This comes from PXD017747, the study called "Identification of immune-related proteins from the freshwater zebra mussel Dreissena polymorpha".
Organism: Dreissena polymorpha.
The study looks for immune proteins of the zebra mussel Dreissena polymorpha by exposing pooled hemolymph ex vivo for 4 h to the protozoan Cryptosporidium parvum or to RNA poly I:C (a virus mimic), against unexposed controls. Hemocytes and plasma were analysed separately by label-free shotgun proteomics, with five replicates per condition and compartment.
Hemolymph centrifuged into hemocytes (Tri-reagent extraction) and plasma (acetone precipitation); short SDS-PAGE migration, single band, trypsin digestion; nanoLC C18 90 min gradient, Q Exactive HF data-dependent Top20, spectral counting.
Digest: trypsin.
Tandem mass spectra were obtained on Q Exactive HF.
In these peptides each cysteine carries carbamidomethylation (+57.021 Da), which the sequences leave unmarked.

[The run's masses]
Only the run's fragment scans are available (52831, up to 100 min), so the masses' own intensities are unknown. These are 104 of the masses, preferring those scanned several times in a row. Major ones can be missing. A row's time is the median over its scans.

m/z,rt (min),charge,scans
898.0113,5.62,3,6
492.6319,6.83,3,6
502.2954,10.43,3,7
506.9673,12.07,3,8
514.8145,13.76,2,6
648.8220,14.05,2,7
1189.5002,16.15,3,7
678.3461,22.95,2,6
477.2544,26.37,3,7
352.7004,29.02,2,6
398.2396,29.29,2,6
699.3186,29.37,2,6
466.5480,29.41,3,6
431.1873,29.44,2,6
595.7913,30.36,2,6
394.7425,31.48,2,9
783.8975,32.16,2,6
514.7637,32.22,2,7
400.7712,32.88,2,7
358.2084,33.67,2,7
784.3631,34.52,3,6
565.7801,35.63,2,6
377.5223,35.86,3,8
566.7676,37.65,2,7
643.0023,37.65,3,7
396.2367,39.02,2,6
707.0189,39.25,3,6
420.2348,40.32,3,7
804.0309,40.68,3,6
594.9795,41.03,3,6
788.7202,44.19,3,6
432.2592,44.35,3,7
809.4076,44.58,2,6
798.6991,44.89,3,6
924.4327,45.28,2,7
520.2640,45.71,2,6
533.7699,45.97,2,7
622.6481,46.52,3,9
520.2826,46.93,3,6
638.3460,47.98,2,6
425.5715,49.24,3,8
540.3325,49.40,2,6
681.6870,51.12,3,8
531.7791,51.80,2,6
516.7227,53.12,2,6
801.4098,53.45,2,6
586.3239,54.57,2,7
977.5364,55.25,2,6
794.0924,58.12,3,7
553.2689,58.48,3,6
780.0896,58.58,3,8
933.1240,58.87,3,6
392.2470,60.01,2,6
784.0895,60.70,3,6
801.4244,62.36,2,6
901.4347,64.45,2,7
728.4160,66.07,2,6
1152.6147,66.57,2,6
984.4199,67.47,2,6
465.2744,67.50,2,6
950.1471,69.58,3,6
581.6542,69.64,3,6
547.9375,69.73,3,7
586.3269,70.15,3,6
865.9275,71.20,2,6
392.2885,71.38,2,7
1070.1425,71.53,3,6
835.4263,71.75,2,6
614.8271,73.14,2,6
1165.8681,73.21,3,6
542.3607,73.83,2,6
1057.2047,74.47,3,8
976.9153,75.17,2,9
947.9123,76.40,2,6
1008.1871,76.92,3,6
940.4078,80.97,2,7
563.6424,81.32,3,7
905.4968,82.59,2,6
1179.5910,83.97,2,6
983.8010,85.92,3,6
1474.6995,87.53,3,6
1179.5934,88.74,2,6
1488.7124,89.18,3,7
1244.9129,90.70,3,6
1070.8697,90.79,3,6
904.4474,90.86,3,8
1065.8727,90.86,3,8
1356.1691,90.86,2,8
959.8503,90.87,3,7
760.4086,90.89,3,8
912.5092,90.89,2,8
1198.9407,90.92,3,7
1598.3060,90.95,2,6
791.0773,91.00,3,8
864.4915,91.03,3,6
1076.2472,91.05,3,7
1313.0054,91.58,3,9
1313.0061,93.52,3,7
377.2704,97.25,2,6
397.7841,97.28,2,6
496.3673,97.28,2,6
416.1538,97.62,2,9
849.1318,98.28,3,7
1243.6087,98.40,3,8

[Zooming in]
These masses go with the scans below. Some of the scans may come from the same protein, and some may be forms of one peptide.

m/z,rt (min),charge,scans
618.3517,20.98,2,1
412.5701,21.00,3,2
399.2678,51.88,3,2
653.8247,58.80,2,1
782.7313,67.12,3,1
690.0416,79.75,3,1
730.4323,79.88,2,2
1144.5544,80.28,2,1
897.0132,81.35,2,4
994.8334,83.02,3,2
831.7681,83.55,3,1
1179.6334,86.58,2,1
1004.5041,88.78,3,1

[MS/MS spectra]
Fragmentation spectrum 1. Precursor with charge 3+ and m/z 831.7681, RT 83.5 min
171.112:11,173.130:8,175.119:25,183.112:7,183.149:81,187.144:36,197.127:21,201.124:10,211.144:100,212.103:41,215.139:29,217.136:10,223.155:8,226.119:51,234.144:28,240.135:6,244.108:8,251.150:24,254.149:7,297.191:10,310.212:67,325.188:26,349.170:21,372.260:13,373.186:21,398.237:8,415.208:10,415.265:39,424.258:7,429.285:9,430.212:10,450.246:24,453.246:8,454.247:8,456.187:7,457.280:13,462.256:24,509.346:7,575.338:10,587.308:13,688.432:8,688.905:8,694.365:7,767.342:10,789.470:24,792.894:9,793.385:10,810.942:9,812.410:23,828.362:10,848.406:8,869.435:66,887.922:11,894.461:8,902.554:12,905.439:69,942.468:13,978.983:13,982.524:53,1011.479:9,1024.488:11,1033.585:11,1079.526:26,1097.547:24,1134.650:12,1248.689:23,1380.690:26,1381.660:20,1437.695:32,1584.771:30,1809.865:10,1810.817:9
Top candidate: GGIPIVFPQFGPWDLGPQHGFAR (98%)
From: glucose-6-phosphate 1-epimerase (DPMN_159639, A0A9D4EL07)
Marked peaks:
mz,ion
175.12,y1
450.25,y4
587.31,y5
812.41,y7
869.44,y8
982.52,y9
1097.55,y10
1380.69,y12
1437.70,y13
1584.77,y14
792.89,y14(2+)
1809.87,y16
905.44,y16(2+)
978.98,y17(2+)
325.19,b4
1079.53,y10-H2O
848.41,y15-NH3(2+)
297.19,a4
310.21,PIV internal
373.19,FPQ internal
456.19,GPWD internal
457.28,PIVF internal

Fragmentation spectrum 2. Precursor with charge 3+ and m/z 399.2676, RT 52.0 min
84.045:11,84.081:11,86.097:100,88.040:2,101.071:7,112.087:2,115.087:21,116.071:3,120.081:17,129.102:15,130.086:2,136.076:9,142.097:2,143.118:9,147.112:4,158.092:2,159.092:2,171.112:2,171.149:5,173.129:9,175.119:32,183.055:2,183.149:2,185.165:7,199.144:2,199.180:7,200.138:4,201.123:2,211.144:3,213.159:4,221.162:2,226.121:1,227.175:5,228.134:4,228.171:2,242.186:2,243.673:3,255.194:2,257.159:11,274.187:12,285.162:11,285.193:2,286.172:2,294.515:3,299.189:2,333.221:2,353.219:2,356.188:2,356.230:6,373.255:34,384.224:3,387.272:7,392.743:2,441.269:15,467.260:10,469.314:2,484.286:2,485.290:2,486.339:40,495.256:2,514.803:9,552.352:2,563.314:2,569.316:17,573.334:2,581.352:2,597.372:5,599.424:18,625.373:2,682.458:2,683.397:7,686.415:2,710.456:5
Top candidate: LKNLQILVVR (99%)
From: Disease resistance R13L4/SHOC-2-like LRR domain-containing protein (DPMN_075627, A0A9D4BF28)
Marked peaks:
mz,ion
175.12,y1
274.19,y2
373.26,y3
486.34,y4
243.67,y4(2+)
599.42,y5
242.19,b2
356.23,b3
469.31,b4
597.37,b5
299.19,b5(2+)
710.46,b6
158.09,y1-NH3
257.16,y2-NH3
682.46,a6
171.15,VV-CO internal
185.17,LV-CO internal
199.14,VV internal
199.18,IL-CO internal
200.14,NL-CO internal
213.16,LV internal
227.18,IL internal
228.13,NL internal
484.29,KNLQ internal
84.05,immonium Q-NH3
84.08,immonium K-NH3
86.10,immonium L/I
101.07,immonium Q
112.09,immonium R-NH3

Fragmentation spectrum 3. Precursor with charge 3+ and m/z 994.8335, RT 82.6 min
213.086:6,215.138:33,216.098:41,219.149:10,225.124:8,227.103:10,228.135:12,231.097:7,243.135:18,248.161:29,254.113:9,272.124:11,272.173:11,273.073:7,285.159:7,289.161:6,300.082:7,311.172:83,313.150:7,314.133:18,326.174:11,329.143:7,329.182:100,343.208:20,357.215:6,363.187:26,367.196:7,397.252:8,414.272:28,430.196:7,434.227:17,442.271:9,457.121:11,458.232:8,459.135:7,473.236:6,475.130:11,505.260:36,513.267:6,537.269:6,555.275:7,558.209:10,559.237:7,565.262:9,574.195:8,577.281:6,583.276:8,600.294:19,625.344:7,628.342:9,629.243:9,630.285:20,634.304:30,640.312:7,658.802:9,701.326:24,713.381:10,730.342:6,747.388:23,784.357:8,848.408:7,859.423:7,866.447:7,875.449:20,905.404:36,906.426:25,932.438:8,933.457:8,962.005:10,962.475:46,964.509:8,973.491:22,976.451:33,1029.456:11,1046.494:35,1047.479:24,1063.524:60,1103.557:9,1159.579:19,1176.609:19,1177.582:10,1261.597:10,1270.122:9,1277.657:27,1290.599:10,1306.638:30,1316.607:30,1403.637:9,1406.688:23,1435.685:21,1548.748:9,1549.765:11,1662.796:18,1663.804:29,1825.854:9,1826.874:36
Top candidate: ITNIPSSLTNLYN[+0.9840]LEFLNCFNNHIK isolated at M+2 (45%); ITNIPSSLTN[+0.9840]LYNLEFLNCFNNHIK isolated at M+2 (40%); ITNIPSSLTNLYNLEFLNCFNNHIK isolated at M+3 (5%)
The 1 Da shift has two readings: isotope or deamidation.
From: Disease resistance R13L4/SHOC-2-like LRR domain-containing protein (DPMN_075627, A0A9D4BF28)
Marked peaks under the best match:
mz,ion
397.25,y3
625.34,y5
932.44,y7
1046.49,y8
1159.58,y9
1306.64,y10
1435.69,y11
1548.75,y12
1663.80,y13
1826.87,y14
1270.12,y21(2+)
215.14,b2
329.18,b3
442.27,b4
713.38,b7
1029.46,y8-NH3
905.40,y14-NH3(2+)
1261.60,y21-NH3(2+)
311.17,b3-H2O
414.27,a4
254.11,PSS-H2O internal
272.12,PSS internal

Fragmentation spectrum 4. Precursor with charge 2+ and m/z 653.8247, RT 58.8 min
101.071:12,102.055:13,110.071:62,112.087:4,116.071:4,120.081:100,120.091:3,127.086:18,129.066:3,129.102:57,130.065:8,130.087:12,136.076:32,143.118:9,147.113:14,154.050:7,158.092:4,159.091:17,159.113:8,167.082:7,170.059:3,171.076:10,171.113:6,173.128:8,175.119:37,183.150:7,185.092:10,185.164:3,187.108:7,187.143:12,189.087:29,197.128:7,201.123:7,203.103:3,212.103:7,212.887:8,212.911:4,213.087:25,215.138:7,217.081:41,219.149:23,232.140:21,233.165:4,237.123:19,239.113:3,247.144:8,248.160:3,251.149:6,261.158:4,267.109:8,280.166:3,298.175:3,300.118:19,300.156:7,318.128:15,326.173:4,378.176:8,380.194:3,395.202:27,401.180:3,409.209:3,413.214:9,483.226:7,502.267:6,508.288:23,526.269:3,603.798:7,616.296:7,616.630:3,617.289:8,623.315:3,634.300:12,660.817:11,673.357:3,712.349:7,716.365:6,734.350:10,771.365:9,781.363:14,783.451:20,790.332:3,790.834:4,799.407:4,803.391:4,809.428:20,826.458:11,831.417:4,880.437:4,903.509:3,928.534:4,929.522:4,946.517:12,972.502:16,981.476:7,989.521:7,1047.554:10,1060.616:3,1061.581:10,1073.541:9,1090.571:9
Top candidate: SETYK[+43.0058]FLYGR (90%)
From: Disease resistance R13L4/SHOC-2-like LRR domain-containing protein (DPMN_075627, A0A9D4BF28)
Marked peaks:
mz,ion
175.12,y1
232.14,y2
395.20,y3
508.29,y4
826.46,y6
989.52,y7
1090.57,y8
217.08,b2
318.13,b3
158.09,y1-NH3
378.18,y3-NH3
809.43,y6-NH3
972.50,y7-NH3
1073.54,y8-NH3
300.12,b3-H2O
189.09,a2
102.06,immonium E
112.09,immonium R-NH3
120.08,immonium F
136.08,immonium Y

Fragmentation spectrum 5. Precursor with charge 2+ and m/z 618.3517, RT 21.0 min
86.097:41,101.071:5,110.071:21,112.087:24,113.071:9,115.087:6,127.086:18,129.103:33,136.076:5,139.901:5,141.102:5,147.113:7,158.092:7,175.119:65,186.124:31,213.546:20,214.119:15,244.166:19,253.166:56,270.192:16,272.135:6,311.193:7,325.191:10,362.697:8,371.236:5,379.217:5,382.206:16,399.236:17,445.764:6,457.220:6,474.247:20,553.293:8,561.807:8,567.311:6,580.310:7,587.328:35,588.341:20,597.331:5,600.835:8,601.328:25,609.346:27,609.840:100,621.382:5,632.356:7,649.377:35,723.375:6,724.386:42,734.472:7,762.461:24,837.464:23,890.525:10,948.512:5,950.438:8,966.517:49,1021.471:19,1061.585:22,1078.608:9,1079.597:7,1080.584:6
Top candidate: LRELHIQGNR (99%)
From: Disease resistance R13L4/SHOC-2-like LRR domain-containing protein (DPMN_075627, A0A9D4BF28)
Marked peaks:
mz,ion
175.12,y1
474.25,y4
587.33,y5
724.39,y6
362.70,y6(2+)
837.46,y7
966.52,y8
561.81,y9(2+)
270.19,b2
399.24,b3
649.38,b5
325.19,b5(2+)
762.46,b6
890.53,b7
445.76,b7(2+)
1061.59,b9
158.09,y1-NH3
272.14,y2-NH3
457.22,y4-NH3
948.51,y8-H2O
553.29,y9-NH3(2+)
253.17,b2-NH3
382.21,b3-NH3
632.36,b5-NH3
371.24,a3
621.38,a5
734.47,a6
609.35,p-H2O(2+)
609.84,p-NH3(2+)
86.10,immonium L/I
101.07,immonium Q
110.07,immonium H
112.09,immonium R-NH3

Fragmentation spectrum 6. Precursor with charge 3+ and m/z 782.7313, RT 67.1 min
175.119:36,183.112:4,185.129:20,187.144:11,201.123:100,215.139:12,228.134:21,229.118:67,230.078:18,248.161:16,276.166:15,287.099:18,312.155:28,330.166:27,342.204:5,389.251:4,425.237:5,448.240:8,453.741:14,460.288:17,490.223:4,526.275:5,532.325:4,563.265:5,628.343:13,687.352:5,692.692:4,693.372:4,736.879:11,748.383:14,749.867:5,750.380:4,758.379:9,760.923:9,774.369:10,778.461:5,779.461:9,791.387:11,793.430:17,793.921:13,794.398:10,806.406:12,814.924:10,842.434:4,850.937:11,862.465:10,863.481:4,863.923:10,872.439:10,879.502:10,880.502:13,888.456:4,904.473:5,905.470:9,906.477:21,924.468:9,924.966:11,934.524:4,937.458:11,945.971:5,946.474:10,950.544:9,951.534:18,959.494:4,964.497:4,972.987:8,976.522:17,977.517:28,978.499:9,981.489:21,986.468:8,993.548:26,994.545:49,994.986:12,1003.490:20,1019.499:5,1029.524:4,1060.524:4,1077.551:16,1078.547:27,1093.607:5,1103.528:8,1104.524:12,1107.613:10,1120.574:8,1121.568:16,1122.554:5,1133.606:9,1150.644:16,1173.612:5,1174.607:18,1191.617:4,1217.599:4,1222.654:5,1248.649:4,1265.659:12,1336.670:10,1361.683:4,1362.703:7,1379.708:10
Top candidate: unknown

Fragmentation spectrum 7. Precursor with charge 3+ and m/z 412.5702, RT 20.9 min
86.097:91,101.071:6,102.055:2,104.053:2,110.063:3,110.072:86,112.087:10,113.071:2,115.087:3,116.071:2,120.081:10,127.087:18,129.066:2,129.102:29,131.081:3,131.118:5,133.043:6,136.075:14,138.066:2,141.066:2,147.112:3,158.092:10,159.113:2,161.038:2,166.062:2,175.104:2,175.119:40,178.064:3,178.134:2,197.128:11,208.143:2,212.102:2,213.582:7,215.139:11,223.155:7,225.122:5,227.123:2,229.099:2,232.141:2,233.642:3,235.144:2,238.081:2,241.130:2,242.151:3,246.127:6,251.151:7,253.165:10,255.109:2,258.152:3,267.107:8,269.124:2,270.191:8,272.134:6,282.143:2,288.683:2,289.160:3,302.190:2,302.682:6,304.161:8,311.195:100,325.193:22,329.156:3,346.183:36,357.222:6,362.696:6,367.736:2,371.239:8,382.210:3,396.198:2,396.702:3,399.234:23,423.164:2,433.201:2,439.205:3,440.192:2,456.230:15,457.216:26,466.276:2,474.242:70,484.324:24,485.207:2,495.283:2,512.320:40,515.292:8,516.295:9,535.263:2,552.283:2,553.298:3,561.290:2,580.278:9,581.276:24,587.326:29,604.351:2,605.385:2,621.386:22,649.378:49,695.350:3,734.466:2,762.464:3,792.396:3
The same neutral mass as scan 5, at another charge and at about the same time. Recurring here: that scan's b3, b5, b5(2+), b6, y1, y4, y5 and y6(2+).
Top candidate: LRELHIQGNR (99%)
From: Disease resistance R13L4/SHOC-2-like LRR domain-containing protein (DPMN_075627, A0A9D4BF28)
Marked peaks:
mz,ion
175.12,y1
289.16,y2
346.18,y3
474.24,y4
587.33,y5
362.70,y6(2+)
270.19,b2
399.23,b3
512.32,b4
649.38,b5
325.19,b5(2+)
762.46,b6
158.09,y1-NH3
272.13,y2-NH3
329.16,y3-NH3
456.23,y4-H2O
457.22,y4-NH3
553.30,y9-NH3(2+)
253.17,b2-NH3
127.09,b2-NH3(2+)
382.21,b3-NH3
371.24,a3
484.32,a4
621.39,a5
734.47,a6
223.16,LH-CO internal
242.15,IQ internal
251.15,LH internal
86.10,immonium L/I
101.07,immonium Q
102.06,immonium E
110.07,immonium H
112.09,immonium R-NH3

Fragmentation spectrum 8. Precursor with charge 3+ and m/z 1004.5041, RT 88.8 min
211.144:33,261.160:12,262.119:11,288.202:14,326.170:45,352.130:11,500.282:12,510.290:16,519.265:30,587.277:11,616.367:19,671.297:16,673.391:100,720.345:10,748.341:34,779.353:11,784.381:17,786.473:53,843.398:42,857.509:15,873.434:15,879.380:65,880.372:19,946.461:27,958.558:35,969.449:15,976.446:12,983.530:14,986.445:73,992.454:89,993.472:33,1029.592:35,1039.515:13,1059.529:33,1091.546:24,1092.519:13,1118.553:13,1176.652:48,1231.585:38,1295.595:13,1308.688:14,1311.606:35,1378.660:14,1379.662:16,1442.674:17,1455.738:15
Top candidate: SPVTGNDISDPIDFNLM[+15.9949]FATAIGPTGTLK isolated at M+3 (85%); something else (15%)
From: glycine--tRNA ligase (DPMN_058679, A0A9D4C2M6)
Marked peaks:
mz,ion
616.37,y6
673.39,y7
786.47,y8
857.51,y9
958.56,y10
1029.59,y11
1176.65,y12
671.30,b7
784.38,b8
986.45,b10
1311.61,b13
326.17,DPI internal

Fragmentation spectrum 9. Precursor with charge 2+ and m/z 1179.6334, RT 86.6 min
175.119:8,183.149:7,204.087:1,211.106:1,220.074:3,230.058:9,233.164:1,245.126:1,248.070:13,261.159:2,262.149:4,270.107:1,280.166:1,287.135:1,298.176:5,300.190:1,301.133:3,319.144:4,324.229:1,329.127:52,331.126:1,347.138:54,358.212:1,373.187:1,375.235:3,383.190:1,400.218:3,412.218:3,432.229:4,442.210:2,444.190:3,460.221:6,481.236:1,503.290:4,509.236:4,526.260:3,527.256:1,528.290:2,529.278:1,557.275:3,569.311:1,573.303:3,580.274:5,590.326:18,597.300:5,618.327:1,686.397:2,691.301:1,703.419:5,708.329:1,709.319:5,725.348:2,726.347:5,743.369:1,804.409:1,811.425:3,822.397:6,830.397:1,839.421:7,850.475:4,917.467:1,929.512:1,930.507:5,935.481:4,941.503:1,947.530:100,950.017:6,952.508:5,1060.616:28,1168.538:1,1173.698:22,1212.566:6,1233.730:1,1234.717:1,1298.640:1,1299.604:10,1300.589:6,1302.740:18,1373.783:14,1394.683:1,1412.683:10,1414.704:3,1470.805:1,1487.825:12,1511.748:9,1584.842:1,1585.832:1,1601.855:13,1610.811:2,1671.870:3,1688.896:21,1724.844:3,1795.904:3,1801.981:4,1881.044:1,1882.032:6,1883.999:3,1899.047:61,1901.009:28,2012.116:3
Top candidate: CSVLPLSNNAELLPFISQISR (99%)
From: glycine--tRNA ligase (DPMN_058679, A0A9D4C2M6)
Marked peaks:
mz,ion
175.12,y1
262.15,y2
375.24,y3
503.29,y4
590.33,y5
850.48,y7
947.53,y8
1060.62,y9
1173.70,y10
1302.74,y11
1373.78,y12
1487.83,y13
1601.86,y14
1688.90,y15
1801.98,y16
1899.05,y17
950.02,y17(2+)
2012.12,y18
248.07,b2
347.14,b3
460.22,b4
557.28,b5
1298.64,b12
245.13,y2-NH3
358.21,y3-NH3
573.30,y5-NH3
929.51,y8-H2O
930.51,y8-NH3
1470.81,y13-NH3
1584.84,y14-NH3
1671.87,y15-NH3
941.50,y17-NH3(2+)
230.06,b2-H2O
329.13,b3-H2O
442.21,b4-H2O
1168.54,b11-NH3
220.07,a2
319.14,a3
432.23,a4
529.28,a5
233.16,FI-CO internal
261.16,FI internal
280.17,PLS-H2O internal
298.18,PLS internal
300.19,SVL internal
324.23,LPL internal
412.22,PLSN internal
526.26,PLSNN internal
597.30,PLSNNA internal
1585.83,y14-NH3 isotope

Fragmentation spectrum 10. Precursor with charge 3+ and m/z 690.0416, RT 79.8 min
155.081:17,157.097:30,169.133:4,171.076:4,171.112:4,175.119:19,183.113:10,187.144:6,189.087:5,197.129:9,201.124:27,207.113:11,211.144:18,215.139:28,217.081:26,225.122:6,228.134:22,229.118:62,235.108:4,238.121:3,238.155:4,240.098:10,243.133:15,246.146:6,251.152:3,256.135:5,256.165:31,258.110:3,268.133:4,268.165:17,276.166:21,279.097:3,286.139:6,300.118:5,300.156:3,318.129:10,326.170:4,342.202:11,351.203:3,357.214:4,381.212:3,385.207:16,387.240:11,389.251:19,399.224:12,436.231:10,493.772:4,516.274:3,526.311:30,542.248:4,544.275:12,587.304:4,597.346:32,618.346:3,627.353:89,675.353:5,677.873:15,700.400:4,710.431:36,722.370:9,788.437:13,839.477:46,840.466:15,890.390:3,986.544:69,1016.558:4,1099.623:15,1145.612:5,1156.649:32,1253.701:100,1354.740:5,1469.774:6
Top candidate: GVVELTDTPGLFELAHLTR (99%)
From: Disease resistance R13L4/SHOC-2-like LRR domain-containing protein (DPMN_075627, A0A9D4BF28)
Marked peaks:
mz,ion
175.12,y1
276.17,y2
389.25,y3
526.31,y4
597.35,y5
710.43,y6
839.48,y7
986.54,y8
493.77,y8(2+)
1099.62,y9
1156.65,y10
1253.70,y11
627.35,y11(2+)
1354.74,y12
677.87,y12(2+)
1469.77,y13
157.10,b2
256.17,b3
385.21,b4
618.35,y11-H2O(2+)
238.16,b3-H2O
357.21,a4
155.08,PG internal
171.11,GL internal
187.14,LT-CO internal
189.09,TD-CO internal
197.13,LT-H2O internal
201.12,VE-CO internal
215.14,LT internal
217.08,TD internal
225.12,EL-H2O internal
229.12,VE internal
243.13,EL internal
251.15,HL internal
268.17,PGL internal
300.12,TDT-H2O internal
318.13,TDT internal
342.20,VEL internal
544.28,PGLFE internal

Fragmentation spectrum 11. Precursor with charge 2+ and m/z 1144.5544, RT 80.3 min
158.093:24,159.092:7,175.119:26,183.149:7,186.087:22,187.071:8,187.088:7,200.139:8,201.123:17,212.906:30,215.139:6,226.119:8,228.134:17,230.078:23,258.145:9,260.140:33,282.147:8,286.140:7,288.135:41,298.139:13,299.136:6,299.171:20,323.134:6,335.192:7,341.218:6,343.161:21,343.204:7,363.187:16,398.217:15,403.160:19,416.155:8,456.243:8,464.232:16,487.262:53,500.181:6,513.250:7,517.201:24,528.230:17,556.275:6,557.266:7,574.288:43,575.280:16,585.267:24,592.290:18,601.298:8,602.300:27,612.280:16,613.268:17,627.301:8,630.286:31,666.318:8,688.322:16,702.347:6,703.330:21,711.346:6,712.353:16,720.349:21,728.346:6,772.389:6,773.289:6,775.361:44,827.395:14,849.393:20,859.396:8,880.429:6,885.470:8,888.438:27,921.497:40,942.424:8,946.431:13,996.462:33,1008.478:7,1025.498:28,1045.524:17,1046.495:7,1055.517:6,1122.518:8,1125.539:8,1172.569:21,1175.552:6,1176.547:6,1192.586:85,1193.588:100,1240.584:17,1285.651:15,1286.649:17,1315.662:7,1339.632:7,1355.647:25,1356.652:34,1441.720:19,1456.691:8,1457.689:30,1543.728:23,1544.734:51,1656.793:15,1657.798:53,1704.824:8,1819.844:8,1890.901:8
Top candidate: TWDNILSTYPVFEQQESTK isolated at M+2 (99%)
From: glycine--tRNA ligase (DPMN_058679, A0A9D4C2M6)
Marked peaks:
mz,ion
335.19,y3
464.23,y4
592.29,y5
720.35,y6
849.39,y7
996.46,y8
1192.59,y10
1355.65,y11
1456.69,y12
1543.73,y13
1656.79,y14
288.14,b2
403.16,b3
517.20,b4
630.29,b5
574.29,y5-H2O
702.35,y6-H2O
703.33,y6-NH3
1175.55,y10-NH3
500.18,b4-NH3
612.28,b5-H2O
613.27,b5-NH3
260.14,a2
341.22,NIL internal
343.16,DNI internal
416.16,WDN internal
456.24,DNIL internal
601.30,PVFEQ internal
159.09,immonium W
602.30,PVFEQ internal isotope
1176.55,y10-NH3 isotope
1193.59,y10 isotope
1356.65,y11 isotope
1457.69,y12 isotope
1544.73,y13 isotope
1657.80,y14 isotope

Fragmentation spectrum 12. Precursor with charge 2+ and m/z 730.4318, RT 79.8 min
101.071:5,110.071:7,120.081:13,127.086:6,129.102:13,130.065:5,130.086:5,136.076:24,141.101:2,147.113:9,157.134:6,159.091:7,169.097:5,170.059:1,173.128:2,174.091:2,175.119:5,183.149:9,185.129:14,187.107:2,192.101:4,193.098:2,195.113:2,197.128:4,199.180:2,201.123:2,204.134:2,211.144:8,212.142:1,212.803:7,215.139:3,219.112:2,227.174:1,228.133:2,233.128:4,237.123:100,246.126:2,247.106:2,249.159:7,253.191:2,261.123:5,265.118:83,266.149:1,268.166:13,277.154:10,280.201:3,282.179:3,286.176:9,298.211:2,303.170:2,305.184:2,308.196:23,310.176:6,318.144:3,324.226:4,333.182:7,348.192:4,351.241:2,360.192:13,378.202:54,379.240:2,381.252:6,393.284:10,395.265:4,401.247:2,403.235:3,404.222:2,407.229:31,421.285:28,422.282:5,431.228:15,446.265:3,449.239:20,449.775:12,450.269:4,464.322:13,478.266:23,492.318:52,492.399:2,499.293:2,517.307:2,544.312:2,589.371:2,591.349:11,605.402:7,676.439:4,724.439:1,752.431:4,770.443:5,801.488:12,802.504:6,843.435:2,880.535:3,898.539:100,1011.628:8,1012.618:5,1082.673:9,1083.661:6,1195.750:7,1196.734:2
Top candidate: TYLALPPIIAPYK (99%)
From: glycine--tRNA ligase (DPMN_058679, A0A9D4C2M6)
Marked peaks:
mz,ion
147.11,y1
310.18,y2
407.23,y3
478.27,y4
591.35,y5
801.49,y7
401.25,y7(2+)
898.54,y8
449.78,y8(2+)
1011.63,y9
1195.75,y11
265.12,b2
378.20,b3
449.24,b4
129.10,y1-H2O
130.09,y1-NH3
247.11,b2-H2O
360.19,b3-H2O
431.23,b4-H2O
544.31,b5-H2O
237.12,a2
141.10,AP-CO internal
157.13,LA-CO internal
169.10,AP internal
183.15,LP-CO internal
185.13,LA internal
195.11,PP internal
199.18,II-CO internal
211.14,LP internal
227.17,II internal
233.13,PY-CO internal
249.16,YL-CO internal
261.12,PY internal
277.15,YL internal
282.18,ALP internal
298.21,LAL internal
308.20,LPP internal
324.23,PII internal
348.19,YLA internal
395.27,LALP internal
492.32,PPIIA internal
589.37,PPIIAP internal
136.08,immonium Y

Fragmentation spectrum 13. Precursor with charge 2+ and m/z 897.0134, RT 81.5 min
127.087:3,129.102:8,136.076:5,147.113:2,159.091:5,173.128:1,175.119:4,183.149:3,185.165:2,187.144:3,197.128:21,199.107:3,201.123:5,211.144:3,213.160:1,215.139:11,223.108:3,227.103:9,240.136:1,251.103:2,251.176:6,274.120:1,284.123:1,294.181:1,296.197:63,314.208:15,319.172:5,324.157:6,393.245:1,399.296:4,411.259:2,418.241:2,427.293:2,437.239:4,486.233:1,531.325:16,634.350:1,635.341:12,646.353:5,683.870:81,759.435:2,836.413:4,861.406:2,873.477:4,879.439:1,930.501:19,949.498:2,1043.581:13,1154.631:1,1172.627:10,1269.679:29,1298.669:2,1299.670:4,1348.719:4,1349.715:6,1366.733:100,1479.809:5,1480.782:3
Top candidate: LTVLPPEIGNLDLVGSR (99%)
From: Disease resistance R13L4/SHOC-2-like LRR domain-containing protein (DPMN_075627, A0A9D4BF28)
Marked peaks:
mz,ion
175.12,y1
319.17,y3
418.24,y4
531.33,y5
646.35,y6
759.44,y7
873.48,y8
437.24,y8(2+)
930.50,y9
1043.58,y10
1172.63,y11
1269.68,y12
635.34,y12(2+)
1366.73,y13
683.87,y13(2+)
1479.81,y14
215.14,b2
314.21,b3
427.29,b4
1348.72,y13-H2O
1349.72,y13-NH3
197.13,b2-H2O
296.20,b3-H2O
187.14,a2
399.30,a4
173.13,TV-CO internal
183.15,LP-CO internal
185.17,VL-CO internal
199.11,PE-CO internal
201.12,TV internal
211.14,LP internal
213.16,VL internal
227.10,PE internal
324.16,PPE internal
411.26,TVLP internal

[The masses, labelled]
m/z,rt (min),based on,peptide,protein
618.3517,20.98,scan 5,LRELHIQGNR,Disease resistance R13L4/SHOC-2-like LRR domain-containing protein (A0A9D4BF28)
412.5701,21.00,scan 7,LRELHIQGNR,Disease resistance R13L4/SHOC-2-like LRR domain-containing protein (A0A9D4BF28)
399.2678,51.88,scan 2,LKNLQILVVR,Disease resistance R13L4/SHOC-2-like LRR domain-containing protein (A0A9D4BF28)
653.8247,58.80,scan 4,SETYK[+43.0058]FLYGR,Disease resistance R13L4/SHOC-2-like LRR domain-containing protein (A0A9D4BF28)
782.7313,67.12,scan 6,unassigned,-
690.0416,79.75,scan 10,GVVELTDTPGLFELAHLTR,Disease resistance R13L4/SHOC-2-like LRR domain-containing protein (A0A9D4BF28)
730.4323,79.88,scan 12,TYLALPPIIAPYK,glycine--tRNA ligase (A0A9D4C2M6)
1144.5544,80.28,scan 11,TWDNILSTYPVFEQQESTK isolated at M+2,glycine--tRNA ligase (A0A9D4C2M6)
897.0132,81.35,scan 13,LTVLPPEIGNLDLVGSR,Disease resistance R13L4/SHOC-2-like LRR domain-containing protein (A0A9D4BF28)
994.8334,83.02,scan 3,ITNIPSSLTNLYN[+0.9840]LEFLNCFNNHIK isolated at M+2 (uncertain),Disease resistance R13L4/SHOC-2-like LRR domain-containing protein (A0A9D4BF28)
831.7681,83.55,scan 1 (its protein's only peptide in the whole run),GGIPIVFPQFGPWDLGPQHGFAR,glucose-6-phosphate 1-epimerase (A0A9D4EL07) (rests on one peptide)
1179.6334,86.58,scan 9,CSVLPLSNNAELLPFISQISR,glycine--tRNA ligase (A0A9D4C2M6)
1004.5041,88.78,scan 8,SPVTGNDISDPIDFNLM[+15.9949]FATAIGPTGTLK isolated at M+3,glycine--tRNA ligase (A0A9D4C2M6)

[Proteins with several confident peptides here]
- Scans 2, 3, 4, 5, 7, 10 and 13: 6 peptides of Disease resistance R13L4/SHOC-2-like LRR domain-containing protein (DPMN_075627, A0A9D4BF28). These scans cover residues 25-43, 51-75, 155-164, 181-207 and 238-247 of its 270 residues.
- Scans 8, 9, 11 and 12: 4 peptides of glycine--tRNA ligase (DPMN_058679, A0A9D4C2M6). These scans cover residues 75-103, 427-460 and 538-556 of its 556 residues.